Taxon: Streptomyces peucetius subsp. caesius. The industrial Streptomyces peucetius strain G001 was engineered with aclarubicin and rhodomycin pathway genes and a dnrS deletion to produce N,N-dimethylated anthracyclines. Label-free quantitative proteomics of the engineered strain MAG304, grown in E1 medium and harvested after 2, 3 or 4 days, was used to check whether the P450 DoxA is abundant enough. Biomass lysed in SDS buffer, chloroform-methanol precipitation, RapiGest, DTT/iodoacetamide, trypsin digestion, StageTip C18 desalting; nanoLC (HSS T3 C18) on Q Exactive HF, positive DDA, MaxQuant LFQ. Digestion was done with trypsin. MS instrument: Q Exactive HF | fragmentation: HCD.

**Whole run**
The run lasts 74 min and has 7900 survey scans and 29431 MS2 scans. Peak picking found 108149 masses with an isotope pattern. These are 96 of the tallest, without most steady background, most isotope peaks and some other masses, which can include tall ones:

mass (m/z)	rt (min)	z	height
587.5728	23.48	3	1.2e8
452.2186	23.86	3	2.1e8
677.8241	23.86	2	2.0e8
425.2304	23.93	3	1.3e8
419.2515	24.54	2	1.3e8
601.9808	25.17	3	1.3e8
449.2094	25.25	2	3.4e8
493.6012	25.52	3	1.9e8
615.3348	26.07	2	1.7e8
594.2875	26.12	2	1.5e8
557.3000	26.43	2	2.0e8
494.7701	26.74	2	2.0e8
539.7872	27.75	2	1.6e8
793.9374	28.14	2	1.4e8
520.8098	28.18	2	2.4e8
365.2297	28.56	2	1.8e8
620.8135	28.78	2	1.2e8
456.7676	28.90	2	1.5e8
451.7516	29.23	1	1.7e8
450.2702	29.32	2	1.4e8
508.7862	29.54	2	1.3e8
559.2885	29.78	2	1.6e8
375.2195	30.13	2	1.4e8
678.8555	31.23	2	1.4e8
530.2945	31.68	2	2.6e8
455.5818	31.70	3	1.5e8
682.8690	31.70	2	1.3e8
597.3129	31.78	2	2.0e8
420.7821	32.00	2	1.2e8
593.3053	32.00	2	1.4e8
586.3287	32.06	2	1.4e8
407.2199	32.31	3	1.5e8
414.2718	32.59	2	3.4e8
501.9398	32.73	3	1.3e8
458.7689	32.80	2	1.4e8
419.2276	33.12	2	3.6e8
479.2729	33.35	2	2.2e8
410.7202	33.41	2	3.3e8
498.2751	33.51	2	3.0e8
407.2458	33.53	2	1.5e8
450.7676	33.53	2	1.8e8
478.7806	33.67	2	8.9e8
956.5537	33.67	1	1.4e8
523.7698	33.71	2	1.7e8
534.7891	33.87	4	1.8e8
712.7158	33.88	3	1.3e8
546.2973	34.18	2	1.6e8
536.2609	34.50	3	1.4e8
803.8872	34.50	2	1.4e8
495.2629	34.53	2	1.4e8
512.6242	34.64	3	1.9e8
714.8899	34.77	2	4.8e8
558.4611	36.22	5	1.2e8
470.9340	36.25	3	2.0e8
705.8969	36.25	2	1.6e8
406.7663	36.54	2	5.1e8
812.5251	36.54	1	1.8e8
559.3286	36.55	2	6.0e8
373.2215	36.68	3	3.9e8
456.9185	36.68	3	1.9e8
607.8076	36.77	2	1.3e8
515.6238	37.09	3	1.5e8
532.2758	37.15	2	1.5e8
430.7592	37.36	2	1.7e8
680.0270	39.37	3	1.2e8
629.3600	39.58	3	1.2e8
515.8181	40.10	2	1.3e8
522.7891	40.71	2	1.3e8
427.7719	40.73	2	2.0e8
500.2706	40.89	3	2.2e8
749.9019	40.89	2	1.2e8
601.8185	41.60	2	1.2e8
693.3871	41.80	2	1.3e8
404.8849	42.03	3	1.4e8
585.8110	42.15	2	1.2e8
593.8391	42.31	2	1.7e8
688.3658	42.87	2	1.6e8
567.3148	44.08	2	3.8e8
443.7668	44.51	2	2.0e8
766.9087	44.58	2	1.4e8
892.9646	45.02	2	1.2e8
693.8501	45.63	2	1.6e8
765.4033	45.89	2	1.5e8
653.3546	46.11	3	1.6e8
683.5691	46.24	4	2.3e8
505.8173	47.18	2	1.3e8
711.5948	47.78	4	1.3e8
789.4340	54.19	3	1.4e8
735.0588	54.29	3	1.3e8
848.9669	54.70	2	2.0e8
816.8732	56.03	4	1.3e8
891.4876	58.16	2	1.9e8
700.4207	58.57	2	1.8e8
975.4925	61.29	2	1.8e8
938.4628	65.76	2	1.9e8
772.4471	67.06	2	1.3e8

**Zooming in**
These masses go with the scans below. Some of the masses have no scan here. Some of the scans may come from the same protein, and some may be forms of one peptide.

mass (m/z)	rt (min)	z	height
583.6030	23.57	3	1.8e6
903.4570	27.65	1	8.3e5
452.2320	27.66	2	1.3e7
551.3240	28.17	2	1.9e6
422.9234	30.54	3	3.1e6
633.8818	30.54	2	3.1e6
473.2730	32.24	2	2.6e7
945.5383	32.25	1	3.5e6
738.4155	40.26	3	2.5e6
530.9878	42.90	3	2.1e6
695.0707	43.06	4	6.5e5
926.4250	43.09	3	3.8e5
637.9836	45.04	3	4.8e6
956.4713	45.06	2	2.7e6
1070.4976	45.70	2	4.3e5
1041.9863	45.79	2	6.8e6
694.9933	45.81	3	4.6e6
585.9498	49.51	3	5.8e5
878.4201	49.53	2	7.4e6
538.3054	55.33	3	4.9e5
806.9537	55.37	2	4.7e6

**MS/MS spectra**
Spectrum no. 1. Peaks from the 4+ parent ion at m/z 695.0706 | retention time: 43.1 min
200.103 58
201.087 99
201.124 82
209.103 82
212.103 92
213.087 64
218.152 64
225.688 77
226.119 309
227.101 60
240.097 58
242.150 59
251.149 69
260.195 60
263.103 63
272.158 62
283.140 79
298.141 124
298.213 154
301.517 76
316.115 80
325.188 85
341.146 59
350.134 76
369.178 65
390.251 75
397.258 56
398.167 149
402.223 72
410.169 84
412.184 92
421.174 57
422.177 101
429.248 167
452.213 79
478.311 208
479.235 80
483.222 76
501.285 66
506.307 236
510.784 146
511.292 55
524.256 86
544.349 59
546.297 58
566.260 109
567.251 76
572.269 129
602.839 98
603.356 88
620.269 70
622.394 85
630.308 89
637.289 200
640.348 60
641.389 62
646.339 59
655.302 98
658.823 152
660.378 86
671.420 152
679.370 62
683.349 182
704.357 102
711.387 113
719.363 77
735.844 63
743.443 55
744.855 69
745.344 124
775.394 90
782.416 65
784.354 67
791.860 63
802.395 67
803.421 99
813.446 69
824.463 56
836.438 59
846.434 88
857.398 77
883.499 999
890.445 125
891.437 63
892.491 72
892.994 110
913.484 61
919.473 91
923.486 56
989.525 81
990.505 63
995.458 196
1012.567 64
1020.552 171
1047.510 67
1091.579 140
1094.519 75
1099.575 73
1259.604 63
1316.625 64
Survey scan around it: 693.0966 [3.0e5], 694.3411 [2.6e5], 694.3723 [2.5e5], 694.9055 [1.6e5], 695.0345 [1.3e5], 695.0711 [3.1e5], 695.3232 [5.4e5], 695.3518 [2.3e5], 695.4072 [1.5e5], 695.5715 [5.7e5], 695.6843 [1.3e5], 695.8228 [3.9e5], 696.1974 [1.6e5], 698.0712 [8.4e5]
Interpreted peaks: 260.195 y2 +LK, 397.258 y3 +H, 683.349 y6 +GND, 782.416 y7 +V, 919.473 y8 +H, 1259.604 y12, 630.308 y12++, 1316.625 y13 +G, 658.823 y13++, 744.855 y15++ +GN(deam), 857.398 y17++ +PQ, 212.103 b2 +NP, 341.146 b3 +E, 412.184 b4 +A, 483.222 b5 +A, 655.302 b7 +TA, 735.844 y15-H2O++, 566.260 b6-H2O, 567.251 b6-NH3, 637.289 b7-H2O, 784.354 b8-H2O
Peptide call: NPEAATAFFDPQGN(deam)GPAGDHVGNDHLK [0.90]

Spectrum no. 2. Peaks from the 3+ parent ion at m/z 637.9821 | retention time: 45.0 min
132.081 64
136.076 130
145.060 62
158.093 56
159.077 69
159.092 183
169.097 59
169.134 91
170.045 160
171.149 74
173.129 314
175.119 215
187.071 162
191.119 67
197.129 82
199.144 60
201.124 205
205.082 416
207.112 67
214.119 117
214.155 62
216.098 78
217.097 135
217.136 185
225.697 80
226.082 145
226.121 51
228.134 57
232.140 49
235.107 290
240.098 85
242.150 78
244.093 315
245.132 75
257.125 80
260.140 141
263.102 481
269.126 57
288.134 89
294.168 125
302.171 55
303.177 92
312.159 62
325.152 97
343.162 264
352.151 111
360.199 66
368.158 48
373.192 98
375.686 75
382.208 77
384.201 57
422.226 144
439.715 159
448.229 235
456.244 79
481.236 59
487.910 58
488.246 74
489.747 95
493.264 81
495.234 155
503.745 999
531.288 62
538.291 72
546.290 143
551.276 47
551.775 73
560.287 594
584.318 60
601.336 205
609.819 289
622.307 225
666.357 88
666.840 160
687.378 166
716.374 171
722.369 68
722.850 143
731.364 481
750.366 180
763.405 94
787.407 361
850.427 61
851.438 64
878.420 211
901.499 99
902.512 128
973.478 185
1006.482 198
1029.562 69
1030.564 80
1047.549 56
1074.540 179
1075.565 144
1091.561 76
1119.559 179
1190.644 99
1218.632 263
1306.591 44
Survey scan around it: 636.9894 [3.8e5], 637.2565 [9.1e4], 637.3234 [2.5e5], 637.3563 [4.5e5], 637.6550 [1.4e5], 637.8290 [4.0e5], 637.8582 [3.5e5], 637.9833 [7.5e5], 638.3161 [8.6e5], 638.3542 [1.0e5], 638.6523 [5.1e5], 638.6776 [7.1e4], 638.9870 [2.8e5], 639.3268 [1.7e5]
Interpreted peaks: 205.082 y2 +DA, 352.151 y3 +F, 294.168 b2 +RH, 422.226 b3 +Q, 493.264 b4 +A, 622.307 b5 +E, 750.366 b6 +Q, 375.686 b6++, 878.420 b7 +Q, 439.715 b7++, 1006.482 b8 +Q, 503.745 b8++, 1119.559 b9 +L, 560.287 b9++, 1218.632 b10 +V, 609.819 b10++, 666.840 b11++ +N, 731.364 b12++ +E, 187.071 y2-H2O, 495.234 b8-NH3++, 551.775 b9-NH3++, 722.850 b12-NH3++, 722.369 a6, 850.427 a7, 1190.644 a10, 325.152 int. VNE-H2O, 343.162 int. VNE, 456.244 int. LVNE, 851.438 a7 isotope
Peptide call: RHQAEQQQLVNEVFDA [0.99]
Source protein: Multifunctional oxoglutarate decarboxylase/oxoglutarate dehydrogenase thiamine pyrophosphate-binding subunit/dihydrolipoyllysine-residue succinyltransferase subunit (OGH68_24680, A0ABY6IBF5)

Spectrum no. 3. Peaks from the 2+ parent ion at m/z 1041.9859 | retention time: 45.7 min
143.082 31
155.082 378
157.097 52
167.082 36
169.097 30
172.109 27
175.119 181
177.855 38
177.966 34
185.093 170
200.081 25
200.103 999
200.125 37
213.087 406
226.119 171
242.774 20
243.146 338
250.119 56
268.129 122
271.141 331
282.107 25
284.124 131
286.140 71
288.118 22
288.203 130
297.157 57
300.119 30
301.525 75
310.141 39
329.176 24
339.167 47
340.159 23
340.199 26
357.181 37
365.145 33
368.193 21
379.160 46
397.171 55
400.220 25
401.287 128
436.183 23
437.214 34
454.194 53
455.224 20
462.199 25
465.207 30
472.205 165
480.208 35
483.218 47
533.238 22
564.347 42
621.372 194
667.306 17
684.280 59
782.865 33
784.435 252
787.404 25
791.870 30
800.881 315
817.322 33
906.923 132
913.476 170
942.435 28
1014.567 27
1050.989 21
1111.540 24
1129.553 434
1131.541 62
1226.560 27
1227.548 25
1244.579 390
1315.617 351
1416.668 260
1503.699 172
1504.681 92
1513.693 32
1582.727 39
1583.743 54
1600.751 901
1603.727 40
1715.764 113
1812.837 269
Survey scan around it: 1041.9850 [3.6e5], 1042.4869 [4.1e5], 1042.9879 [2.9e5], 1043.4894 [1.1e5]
Interpreted peaks: 175.119 y1 +R, 288.203 y2 +L, 401.287 y3 +I, 564.347 y4 +Y, 621.372 y5 +G, 784.435 y6 +Y, 913.476 y7 +E, 1129.553 y9 +SE, 1244.579 y10 +D, 1315.617 y11 +A, 1416.668 y12 +T, 1503.699 y13 +S, 1600.751 y14 +P, 800.881 y14++, 1715.764 y15 +D, 1812.837 y16 +P, 906.923 y16++, 942.435 y17++ +A, 200.103 b3 +AGA, 271.141 b4 +A, 368.193 b5 +P, 483.218 b6 +D, 667.306 b8 +PS, 1111.540 y9-H2O, 1226.560 y10-H2O, 1227.548 y10-NH3, 1582.727 y14-H2O, 791.870 y14-H2O++, 465.207 b6-H2O, 172.109 a3, 243.146 a4, 340.199 a5, 455.224 a6, 143.082 int. AA, 157.097 int. PS-CO, 167.082 int. PS-H2O, 169.097 int. AP, 185.093 int. PS, 213.087 int. PD, 268.129 int. PST-H2O, 282.107 int. DPS-H2O, 284.124 int. APD, 286.140 int. PST, 288.118 int. TAD, 297.157 int. GAAP, 300.119 int. DPS, 310.141 int. PDP, 397.171 int. PDPS, 472.205 int. PSTAD, 1583.743 y14-H2O isotope
Peptide call: AGAAPDPSTADSEEYGYILR [0.99]

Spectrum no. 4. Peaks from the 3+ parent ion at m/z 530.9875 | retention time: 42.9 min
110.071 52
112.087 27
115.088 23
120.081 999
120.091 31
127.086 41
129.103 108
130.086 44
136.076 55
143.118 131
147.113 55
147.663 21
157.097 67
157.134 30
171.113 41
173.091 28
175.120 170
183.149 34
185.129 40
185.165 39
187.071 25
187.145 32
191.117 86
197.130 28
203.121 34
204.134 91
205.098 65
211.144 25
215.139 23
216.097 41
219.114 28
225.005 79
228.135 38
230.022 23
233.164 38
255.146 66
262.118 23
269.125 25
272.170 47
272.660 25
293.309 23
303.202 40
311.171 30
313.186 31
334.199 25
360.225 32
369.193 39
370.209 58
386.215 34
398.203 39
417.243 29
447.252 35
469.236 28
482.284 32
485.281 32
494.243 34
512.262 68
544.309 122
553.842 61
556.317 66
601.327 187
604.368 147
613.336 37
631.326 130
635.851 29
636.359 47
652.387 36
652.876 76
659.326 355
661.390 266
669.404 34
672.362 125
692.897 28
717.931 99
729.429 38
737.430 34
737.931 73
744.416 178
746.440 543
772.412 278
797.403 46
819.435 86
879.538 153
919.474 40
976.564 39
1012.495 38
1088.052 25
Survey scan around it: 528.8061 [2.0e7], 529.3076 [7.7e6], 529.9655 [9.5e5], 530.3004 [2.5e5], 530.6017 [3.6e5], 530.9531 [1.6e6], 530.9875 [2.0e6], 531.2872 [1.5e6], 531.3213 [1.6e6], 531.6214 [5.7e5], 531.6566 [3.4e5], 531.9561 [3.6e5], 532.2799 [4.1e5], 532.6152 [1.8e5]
Interpreted peaks: 175.120 y1 +R, 272.170 y2 +P, 386.215 y3 +N, 669.404 y6 +LAV, 879.538 y8 +PL, 604.368 y11++ +TAR, 661.390 y12++ +N, 717.931 y13++ +L, 746.440 y14++ +G, 157.097 b2 +VG, 556.317 b6, 553.842 b11++, 255.146 y2-NH3, 369.193 y3-NH3, 652.387 y6-NH3, 652.876 y12-NH3++, 737.430 y14-H2O++, 737.931 y14-NH3++, 129.103 a2, 311.171 int. VNP, 112.087 imm. R-NH3
Peptide call: VGLNTARPLLAVNPR [0.99]
Source protein: Shikimate kinase (aroK, A0ABY6IKU5)

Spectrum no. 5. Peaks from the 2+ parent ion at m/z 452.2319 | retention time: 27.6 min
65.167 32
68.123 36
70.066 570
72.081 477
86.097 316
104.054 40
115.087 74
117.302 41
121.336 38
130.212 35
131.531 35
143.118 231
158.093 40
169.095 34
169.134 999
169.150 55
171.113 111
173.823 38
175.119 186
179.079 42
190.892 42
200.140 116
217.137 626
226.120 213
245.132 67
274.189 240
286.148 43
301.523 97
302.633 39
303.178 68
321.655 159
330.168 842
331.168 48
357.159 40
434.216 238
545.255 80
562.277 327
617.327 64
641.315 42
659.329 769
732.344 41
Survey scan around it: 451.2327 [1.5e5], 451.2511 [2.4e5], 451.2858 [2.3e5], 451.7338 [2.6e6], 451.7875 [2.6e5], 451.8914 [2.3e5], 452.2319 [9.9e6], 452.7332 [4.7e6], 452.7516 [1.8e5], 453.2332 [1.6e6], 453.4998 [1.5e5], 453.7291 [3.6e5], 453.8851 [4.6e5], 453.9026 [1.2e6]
Interpreted peaks: 175.119 y1 +R, 303.178 y2 +Q, 434.216 y3 +M, 562.277 y4 +Q, 659.329 y5 +P, 330.168 y5++, 245.132 b2 +LM, 158.093 y1-NH3, 286.148 y2-NH3, 545.255 y4-NH3, 321.655 y5-NH3++, 217.137 a2, 226.120 int. PQ, 357.159 int. MPQ, 70.066 imm. P, 86.097 imm. L/I, 104.054 imm. M
Peptide call: LMPQMQR [0.99]
Source protein: Multifunctional oxoglutarate decarboxylase/oxoglutarate dehydrogenase thiamine pyrophosphate-binding subunit/dihydrolipoyllysine-residue succinyltransferase subunit (OGH68_24680, A0ABY6IBF5)

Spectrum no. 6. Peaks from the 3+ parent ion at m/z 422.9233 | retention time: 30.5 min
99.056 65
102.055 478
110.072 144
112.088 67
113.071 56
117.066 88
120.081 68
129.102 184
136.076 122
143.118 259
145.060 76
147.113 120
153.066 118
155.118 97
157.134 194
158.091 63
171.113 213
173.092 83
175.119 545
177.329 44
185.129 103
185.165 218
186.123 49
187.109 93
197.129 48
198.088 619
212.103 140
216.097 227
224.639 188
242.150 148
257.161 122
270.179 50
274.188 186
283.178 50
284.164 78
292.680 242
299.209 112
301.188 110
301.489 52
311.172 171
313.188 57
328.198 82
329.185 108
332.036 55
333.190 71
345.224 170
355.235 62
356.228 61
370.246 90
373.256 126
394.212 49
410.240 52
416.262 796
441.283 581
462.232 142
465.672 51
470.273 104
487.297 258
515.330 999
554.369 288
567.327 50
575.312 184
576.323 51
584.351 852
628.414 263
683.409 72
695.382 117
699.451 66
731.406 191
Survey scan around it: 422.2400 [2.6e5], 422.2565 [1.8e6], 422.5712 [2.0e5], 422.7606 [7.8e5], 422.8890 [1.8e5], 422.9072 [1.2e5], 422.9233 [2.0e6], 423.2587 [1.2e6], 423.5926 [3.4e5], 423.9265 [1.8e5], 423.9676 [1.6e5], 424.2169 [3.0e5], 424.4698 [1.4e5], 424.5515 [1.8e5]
Interpreted peaks: 175.119 y1 +R, 274.188 y2 +V, 373.256 y3 +V, 487.297 y4 +N, 584.351 y5 +P, 292.680 y5++, 299.209 b3 +KAV, 370.246 b4 +A, 441.283 b5 +A, 554.369 b6 +I, 683.409 b7 +E, 158.091 y1-NH3, 257.161 y2-NH3, 356.228 y3-NH3, 470.273 y4-NH3, 567.327 y5-NH3, 284.164 y5-NH3++, 695.382 y6-H2O, 242.150 int. AVA, 311.172 int. PNV, 313.188 int. NVV, 355.235 int. VAAI, 410.240 int. PNVV, 102.055 imm. E, 112.088 imm. R-NH3
Peptide call: KAVAAIEPNVVR [0.99]

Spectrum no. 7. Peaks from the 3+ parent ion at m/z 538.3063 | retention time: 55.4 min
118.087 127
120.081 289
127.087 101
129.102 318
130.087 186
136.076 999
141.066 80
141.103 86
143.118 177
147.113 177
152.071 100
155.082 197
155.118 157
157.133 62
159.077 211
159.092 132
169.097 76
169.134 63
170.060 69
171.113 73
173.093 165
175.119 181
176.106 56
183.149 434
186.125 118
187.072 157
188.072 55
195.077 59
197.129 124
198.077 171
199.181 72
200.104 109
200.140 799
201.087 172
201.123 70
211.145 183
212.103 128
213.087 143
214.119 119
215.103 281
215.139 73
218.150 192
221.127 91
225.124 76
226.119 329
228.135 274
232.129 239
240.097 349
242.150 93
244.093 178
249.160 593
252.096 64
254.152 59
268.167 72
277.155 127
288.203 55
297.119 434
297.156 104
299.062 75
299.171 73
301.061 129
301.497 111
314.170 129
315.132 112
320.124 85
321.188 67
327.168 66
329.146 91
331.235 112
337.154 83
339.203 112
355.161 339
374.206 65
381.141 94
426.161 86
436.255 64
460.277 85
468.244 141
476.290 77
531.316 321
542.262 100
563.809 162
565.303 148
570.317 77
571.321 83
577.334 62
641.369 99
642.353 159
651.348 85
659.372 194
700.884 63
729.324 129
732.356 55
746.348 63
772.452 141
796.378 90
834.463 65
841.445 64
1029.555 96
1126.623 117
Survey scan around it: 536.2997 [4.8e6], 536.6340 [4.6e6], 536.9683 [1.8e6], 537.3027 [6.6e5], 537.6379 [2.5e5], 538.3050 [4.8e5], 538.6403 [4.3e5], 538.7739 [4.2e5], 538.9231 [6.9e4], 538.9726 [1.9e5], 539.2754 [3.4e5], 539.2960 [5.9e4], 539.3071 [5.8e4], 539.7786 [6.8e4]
Interpreted peaks: 147.113 y1 +K, 218.150 y2 +A, 331.235 y3 +I, 460.277 y4 +E, 531.316 y5 +A, 659.372 y6 +Q, 772.452 y7 +L, 1029.555 y10 +GAE, 1126.623 y11 +P, 563.809 y11++, 277.155 b2 +LY, 374.206 b3 +P, 641.369 b6 +LPG, 841.445 b8 +AE, 129.102 y1-H2O, 130.087 y1-NH3, 200.140 y2-H2O, 201.123 y2-NH3, 642.353 y6-NH3, 321.188 y6-H2O++, 249.160 a2, 226.119 int. PGA, 268.167 int. LPG, 314.170 int. AEL, 329.146 int. QAE, 339.203 int. LPGA, 355.161 int. PGAE, 436.255 int. PLPGA, 468.244 int. PGAEL, 565.303 int. PLPGAE, 136.076 imm. Y
Peptide call: LYPLPGAELQAEIAK [0.99]
Source protein: Multifunctional oxoglutarate decarboxylase/oxoglutarate dehydrogenase thiamine pyrophosphate-binding subunit/dihydrolipoyllysine-residue succinyltransferase subunit (OGH68_24680, A0ABY6IBF5)

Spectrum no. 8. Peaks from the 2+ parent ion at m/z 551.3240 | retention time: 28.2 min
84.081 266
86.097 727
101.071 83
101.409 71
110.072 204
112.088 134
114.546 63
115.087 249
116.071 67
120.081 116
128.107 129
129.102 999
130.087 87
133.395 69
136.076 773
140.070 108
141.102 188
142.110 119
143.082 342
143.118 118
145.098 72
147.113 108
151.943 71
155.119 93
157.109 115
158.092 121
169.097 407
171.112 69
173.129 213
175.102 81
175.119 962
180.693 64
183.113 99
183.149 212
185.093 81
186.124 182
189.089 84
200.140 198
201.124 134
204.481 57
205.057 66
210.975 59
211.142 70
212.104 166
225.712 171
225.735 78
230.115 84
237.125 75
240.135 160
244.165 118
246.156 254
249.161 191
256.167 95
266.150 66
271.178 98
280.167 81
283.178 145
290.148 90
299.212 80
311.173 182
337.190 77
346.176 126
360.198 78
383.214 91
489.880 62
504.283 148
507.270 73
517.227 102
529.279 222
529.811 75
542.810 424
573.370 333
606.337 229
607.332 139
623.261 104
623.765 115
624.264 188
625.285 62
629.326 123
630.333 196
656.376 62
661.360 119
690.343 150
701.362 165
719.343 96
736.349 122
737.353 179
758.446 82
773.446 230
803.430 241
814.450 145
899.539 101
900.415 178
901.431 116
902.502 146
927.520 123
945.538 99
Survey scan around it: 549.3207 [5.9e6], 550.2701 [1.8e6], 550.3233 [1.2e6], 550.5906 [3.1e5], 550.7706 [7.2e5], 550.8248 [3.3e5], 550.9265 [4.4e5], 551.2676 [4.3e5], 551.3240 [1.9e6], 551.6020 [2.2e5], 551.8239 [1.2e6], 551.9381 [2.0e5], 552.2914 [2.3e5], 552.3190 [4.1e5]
Interpreted peaks: 175.119 y1 +R, 573.370 y5, 945.538 y9, 529.279 b5, 701.362 b7 +TA, 814.450 b8 +I, 927.520 b9 +I, 157.109 y1-H2O, 158.092 y1-NH3, 271.178 y2-NH3, 542.810 p-NH3++, 86.097 imm. L/I, 112.088 imm. R-NH3
Peptide call: RGVTDTAIIR [0.65] / another sequence or form [0.35]
Source protein: Multifunctional oxoglutarate decarboxylase/oxoglutarate dehydrogenase thiamine pyrophosphate-binding subunit/dihydrolipoyllysine-residue succinyltransferase subunit (OGH68_24680, A0ABY6IBF5), if the peptide is right

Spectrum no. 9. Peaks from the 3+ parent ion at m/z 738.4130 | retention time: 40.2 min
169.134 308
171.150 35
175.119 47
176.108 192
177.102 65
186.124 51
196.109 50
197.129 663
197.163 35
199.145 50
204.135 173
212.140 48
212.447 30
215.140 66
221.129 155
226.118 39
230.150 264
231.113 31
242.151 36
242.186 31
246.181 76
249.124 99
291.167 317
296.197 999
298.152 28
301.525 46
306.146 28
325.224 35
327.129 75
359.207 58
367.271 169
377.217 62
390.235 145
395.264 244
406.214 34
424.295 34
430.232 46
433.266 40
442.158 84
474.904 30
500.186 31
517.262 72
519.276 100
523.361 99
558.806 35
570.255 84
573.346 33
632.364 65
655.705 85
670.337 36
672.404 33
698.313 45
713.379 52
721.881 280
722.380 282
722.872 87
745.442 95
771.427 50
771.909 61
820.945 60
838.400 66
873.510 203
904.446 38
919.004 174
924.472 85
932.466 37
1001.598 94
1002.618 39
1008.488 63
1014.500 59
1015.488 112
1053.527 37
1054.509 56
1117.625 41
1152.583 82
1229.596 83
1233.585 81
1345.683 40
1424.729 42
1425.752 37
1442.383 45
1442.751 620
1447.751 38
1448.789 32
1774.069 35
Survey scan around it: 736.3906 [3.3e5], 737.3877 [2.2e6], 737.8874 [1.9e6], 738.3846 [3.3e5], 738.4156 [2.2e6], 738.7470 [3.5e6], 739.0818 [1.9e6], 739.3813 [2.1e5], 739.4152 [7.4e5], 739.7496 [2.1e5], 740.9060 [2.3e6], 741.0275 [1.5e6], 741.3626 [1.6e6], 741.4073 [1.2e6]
Interpreted peaks: 204.135 y2 +GK, 291.167 y3 +S, 390.235 y4 +V, 519.276 y5 +E, 632.364 y6 +I, 745.442 y7 +L, 873.510 y9 +GA, 1001.598 y10 +K, 558.806 y11++ +D, 1345.683 y13 +ND, 1442.751 y14 +P, 721.881 y14++, 771.427 y15++ +V, 820.945 y16++ +V, 919.004 y18++ +PV, 655.705 y19+++ +K, 249.124 b2 +FT, 377.217 b3 +K, 573.346 b5 +PV, 672.404 b6 +V, 186.124 y2-H2O, 1424.729 y14-H2O, 713.379 y14-NH3++, 231.113 b2-H2O, 359.207 b3-H2O, 221.129 a2, 242.151 int. GAL, 296.197 int. PVV, 325.224 int. KPV, 327.129 int. PND, 395.264 int. PVVV, 424.295 int. KPVV, 442.158 int. PNDD, 570.255 int. PNDDK, 722.380 y14++ isotope
Peptide call: FTKPVVVPNDDKGALIEVSGK [0.99]

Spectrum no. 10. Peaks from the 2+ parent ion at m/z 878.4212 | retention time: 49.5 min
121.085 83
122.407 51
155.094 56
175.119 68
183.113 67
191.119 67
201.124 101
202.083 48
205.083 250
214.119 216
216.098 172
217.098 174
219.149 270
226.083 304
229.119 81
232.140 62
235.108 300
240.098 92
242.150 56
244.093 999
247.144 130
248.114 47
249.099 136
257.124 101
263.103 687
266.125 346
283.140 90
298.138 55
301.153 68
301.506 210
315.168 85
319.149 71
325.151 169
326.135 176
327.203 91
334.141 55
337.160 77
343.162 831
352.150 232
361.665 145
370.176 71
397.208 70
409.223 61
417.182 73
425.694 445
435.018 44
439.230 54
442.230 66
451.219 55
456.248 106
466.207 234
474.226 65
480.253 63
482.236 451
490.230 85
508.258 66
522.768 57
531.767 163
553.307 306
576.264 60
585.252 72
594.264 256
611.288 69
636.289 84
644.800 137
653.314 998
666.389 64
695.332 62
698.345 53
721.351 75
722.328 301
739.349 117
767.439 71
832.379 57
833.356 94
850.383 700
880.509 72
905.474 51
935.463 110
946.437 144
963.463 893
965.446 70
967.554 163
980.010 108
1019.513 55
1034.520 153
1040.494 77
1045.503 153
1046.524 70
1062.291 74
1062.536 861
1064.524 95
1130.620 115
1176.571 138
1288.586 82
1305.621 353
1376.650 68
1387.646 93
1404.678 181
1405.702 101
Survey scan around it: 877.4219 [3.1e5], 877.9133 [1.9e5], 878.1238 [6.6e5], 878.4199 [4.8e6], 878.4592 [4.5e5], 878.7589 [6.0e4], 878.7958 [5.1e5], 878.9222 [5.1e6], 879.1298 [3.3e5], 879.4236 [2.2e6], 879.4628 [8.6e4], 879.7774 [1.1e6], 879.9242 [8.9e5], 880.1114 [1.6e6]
Compared with scan 2, the neutral mass is about 156.10 Da lighter. Recurring here: scan 2's y2 and y3. Moved by the same mass: scan 2's b3 to 266.125 (b2 here), b4 to 337.160 (b3 here), b5 to 466.207 (b4 here), b6 to 594.264 (b5 here), b7 to 722.328 (b6 here).
Interpreted peaks: 205.083 y2 +DA, 352.150 y3 +F, 451.219 y4 +V, 1034.520 y9, 266.125 b2 +HQ, 337.160 b3 +A, 466.207 b4 +E, 594.264 b5 +Q, 722.328 b6 +Q, 850.383 b7 +Q, 425.694 b7++, 963.463 b8 +L, 482.236 b8++, 1062.536 b9 +V, 531.767 b9++, 1176.571 b10 +N, 1305.621 b11 +E, 653.314 b11++, 1404.678 b12 +V, 334.141 y3-H2O, 248.114 b2-H2O, 249.099 b2-NH3, 319.149 b3-H2O, 832.379 b7-H2O, 833.356 b7-NH3, 417.182 b7-NH3++, 946.437 b8-NH3, 1045.503 b9-NH3, 522.768 b9-H2O++, 1288.586 b11-NH3, 644.800 b11-NH3++, 1387.646 b12-NH3, 201.124 int. EV-CO, 214.119 int. VN, 216.098 int. NE-CO, 219.149 int. VF-CO, 226.083 int. NE-H2O, 229.119 int. EV, 235.108 int. FD-CO, 242.150 int. QL, 244.093 int. NE, 247.144 int. VF, 257.124 int. QQ, 263.103 int. FD, 325.151 int. VNE-H2O, 327.203 int. LVN, 343.162 int. VNE, 442.230 int. VNEV, 456.248 int. LVNE, 490.230 int. NEVF
Peptide call: HQAEQQQLVNEVFDA [0.99]
Source protein: Multifunctional oxoglutarate decarboxylase/oxoglutarate dehydrogenase thiamine pyrophosphate-binding subunit/dihydrolipoyllysine-residue succinyltransferase subunit (OGH68_24680, A0ABY6IBF5)

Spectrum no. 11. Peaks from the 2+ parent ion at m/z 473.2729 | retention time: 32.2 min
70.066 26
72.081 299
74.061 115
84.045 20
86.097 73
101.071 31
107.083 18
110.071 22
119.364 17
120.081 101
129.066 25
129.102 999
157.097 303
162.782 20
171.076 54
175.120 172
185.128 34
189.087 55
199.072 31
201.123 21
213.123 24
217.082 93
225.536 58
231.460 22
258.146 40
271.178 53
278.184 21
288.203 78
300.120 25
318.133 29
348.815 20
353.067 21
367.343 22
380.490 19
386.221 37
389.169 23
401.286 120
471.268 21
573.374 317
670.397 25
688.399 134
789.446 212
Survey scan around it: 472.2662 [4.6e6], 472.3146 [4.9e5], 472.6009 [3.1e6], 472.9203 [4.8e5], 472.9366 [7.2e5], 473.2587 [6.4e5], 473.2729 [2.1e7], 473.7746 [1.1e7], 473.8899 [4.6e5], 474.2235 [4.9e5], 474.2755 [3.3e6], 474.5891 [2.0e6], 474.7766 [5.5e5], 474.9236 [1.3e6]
Interpreted peaks: 175.120 y1 +R, 288.203 y2 +I, 401.286 y3 +I, 573.374 y5 +TA, 688.399 y6 +D, 789.446 y7 +T, 157.097 b2 +GV, 258.146 b3 +T, 271.178 y2-NH3, 278.184 y5-H2O++, 670.397 y6-H2O, 386.221 y7-H2O++, 129.102 a2, 185.128 int. AI, 189.087 int. TD-CO, 199.072 int. TD-H2O, 201.123 int. VT, 217.082 int. TD, 389.169 int. TDTA, 72.081 imm. V, 74.061 imm. T, 86.097 imm. L/I
Peptide call: GVTDTAIIR [0.99]
Source protein: Multifunctional oxoglutarate decarboxylase/oxoglutarate dehydrogenase thiamine pyrophosphate-binding subunit/dihydrolipoyllysine-residue succinyltransferase subunit (OGH68_24680, A0ABY6IBF5)

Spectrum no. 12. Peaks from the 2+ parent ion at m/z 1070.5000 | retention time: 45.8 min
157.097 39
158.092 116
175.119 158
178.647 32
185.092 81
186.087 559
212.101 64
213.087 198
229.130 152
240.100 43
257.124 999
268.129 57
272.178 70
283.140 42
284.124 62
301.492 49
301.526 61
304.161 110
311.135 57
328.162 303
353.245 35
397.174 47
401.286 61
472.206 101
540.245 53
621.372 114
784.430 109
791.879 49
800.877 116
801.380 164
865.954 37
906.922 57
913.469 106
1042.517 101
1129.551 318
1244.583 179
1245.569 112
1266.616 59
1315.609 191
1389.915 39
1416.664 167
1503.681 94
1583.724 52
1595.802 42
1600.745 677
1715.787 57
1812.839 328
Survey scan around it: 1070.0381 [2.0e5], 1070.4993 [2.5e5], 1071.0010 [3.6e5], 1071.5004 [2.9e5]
Relative to scan 3, this peptide measures about 57.03 Da heavier. The peaks in common include that scan's y11, y12, y13, y14, y14++, y15, y16 and y16++. Shifted by that mass: that scan's b3 to 257.124, b4 to 328.162, b6 to 540.245.
Interpreted peaks: 175.119 y1 +R, 401.286 y3 +IL, 621.372 y5 +GY, 784.430 y6 +Y, 913.469 y7 +E, 1042.517 y8 +E, 1129.551 y9 +S, 1244.583 y10 +D, 1315.609 y11 +A, 1416.664 y12 +T, 1503.681 y13 +S, 1600.745 y14 +P, 800.877 y14++, 1715.787 y15 +D, 1812.839 y16 +P, 906.922 y16++, 186.087 b2 +(cam)-AG, 257.124 b3 +A, 328.162 b4 +A, 540.245 b6 +PD, 1583.724 y14-NH3, 791.879 y14-H2O++, 158.092 a2, 229.130 a3, 157.097 int. PS-CO, 185.092 int. PS, 213.087 int. PD, 284.124 int. APD, 397.174 int. PDPS, 472.206 int. PSTAD, 801.380 y14++ isotope
Peptide call: (cam)-AGAAPDPSTADSEEYGYILR [0.65] / another sequence or form [0.35]

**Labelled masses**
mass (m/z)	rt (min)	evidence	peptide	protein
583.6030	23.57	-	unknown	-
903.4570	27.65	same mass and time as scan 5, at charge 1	LMPQMQR	Multifunctional oxoglutarate decarboxylase/oxoglutarate dehydrogenase thiamine pyrophosphate-binding subunit/dihydrolipoyllysine-residue succinyltransferase subunit (A0ABY6IBF5)
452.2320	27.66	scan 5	LMPQMQR	Multifunctional oxoglutarate decarboxylase/oxoglutarate dehydrogenase thiamine pyrophosphate-binding subunit/dihydrolipoyllysine-residue succinyltransferase subunit (A0ABY6IBF5)
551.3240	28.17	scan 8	RGVTDTAIIR (uncertain)	Multifunctional oxoglutarate decarboxylase/oxoglutarate dehydrogenase thiamine pyrophosphate-binding subunit/dihydrolipoyllysine-residue succinyltransferase subunit (A0ABY6IBF5), if the peptide is right
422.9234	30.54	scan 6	KAVAAIEPNVVR	-
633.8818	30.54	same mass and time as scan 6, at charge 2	KAVAAIEPNVVR	-
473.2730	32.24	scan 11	GVTDTAIIR	Multifunctional oxoglutarate decarboxylase/oxoglutarate dehydrogenase thiamine pyrophosphate-binding subunit/dihydrolipoyllysine-residue succinyltransferase subunit (A0ABY6IBF5)
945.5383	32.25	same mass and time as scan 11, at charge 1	GVTDTAIIR	Multifunctional oxoglutarate decarboxylase/oxoglutarate dehydrogenase thiamine pyrophosphate-binding subunit/dihydrolipoyllysine-residue succinyltransferase subunit (A0ABY6IBF5)
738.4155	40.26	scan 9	FTKPVVVPNDDKGALIEVSGK	-
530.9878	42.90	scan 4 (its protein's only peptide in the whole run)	VGLNTARPLLAVNPR	aroK (rests on one peptide)
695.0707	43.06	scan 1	NPEAATAFFDPQGN(deam)GPAGDHVGNDHLK	-
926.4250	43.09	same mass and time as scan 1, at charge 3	NPEAATAFFDPQGN(deam)GPAGDHVGNDHLK	-
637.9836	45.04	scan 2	RHQAEQQQLVNEVFDA	Multifunctional oxoglutarate decarboxylase/oxoglutarate dehydrogenase thiamine pyrophosphate-binding subunit/dihydrolipoyllysine-residue succinyltransferase subunit (A0ABY6IBF5)
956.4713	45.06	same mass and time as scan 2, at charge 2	RHQAEQQQLVNEVFDA	Multifunctional oxoglutarate decarboxylase/oxoglutarate dehydrogenase thiamine pyrophosphate-binding subunit/dihydrolipoyllysine-residue succinyltransferase subunit (A0ABY6IBF5)
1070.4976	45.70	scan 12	(cam)-AGAAPDPSTADSEEYGYILR (uncertain)	-
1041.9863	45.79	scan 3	AGAAPDPSTADSEEYGYILR	-
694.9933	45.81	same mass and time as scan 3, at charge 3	AGAAPDPSTADSEEYGYILR	-
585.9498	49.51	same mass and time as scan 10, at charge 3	HQAEQQQLVNEVFDA	Multifunctional oxoglutarate decarboxylase/oxoglutarate dehydrogenase thiamine pyrophosphate-binding subunit/dihydrolipoyllysine-residue succinyltransferase subunit (A0ABY6IBF5)
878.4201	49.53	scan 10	HQAEQQQLVNEVFDA	Multifunctional oxoglutarate decarboxylase/oxoglutarate dehydrogenase thiamine pyrophosphate-binding subunit/dihydrolipoyllysine-residue succinyltransferase subunit (A0ABY6IBF5)
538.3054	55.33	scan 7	LYPLPGAELQAEIAK	Multifunctional oxoglutarate decarboxylase/oxoglutarate dehydrogenase thiamine pyrophosphate-binding subunit/dihydrolipoyllysine-residue succinyltransferase subunit (A0ABY6IBF5)
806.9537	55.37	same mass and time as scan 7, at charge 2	LYPLPGAELQAEIAK	Multifunctional oxoglutarate decarboxylase/oxoglutarate dehydrogenase thiamine pyrophosphate-binding subunit/dihydrolipoyllysine-residue succinyltransferase subunit (A0ABY6IBF5)

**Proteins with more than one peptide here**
- Scans 2, 5, 7, 10 and 11: 5 peptides of Multifunctional oxoglutarate decarboxylase/oxoglutarate dehydrogenase thiamine pyrophosphate-binding subunit/dihydrolipoyllysine-residue succinyltransferase subunit (OGH68_24680, A0ABY6IBF5). These scans cover residues 897-903, 1157-1165, 1169-1183 and 1246-1261 of its 1261 residues. Scan 8 may belong here too.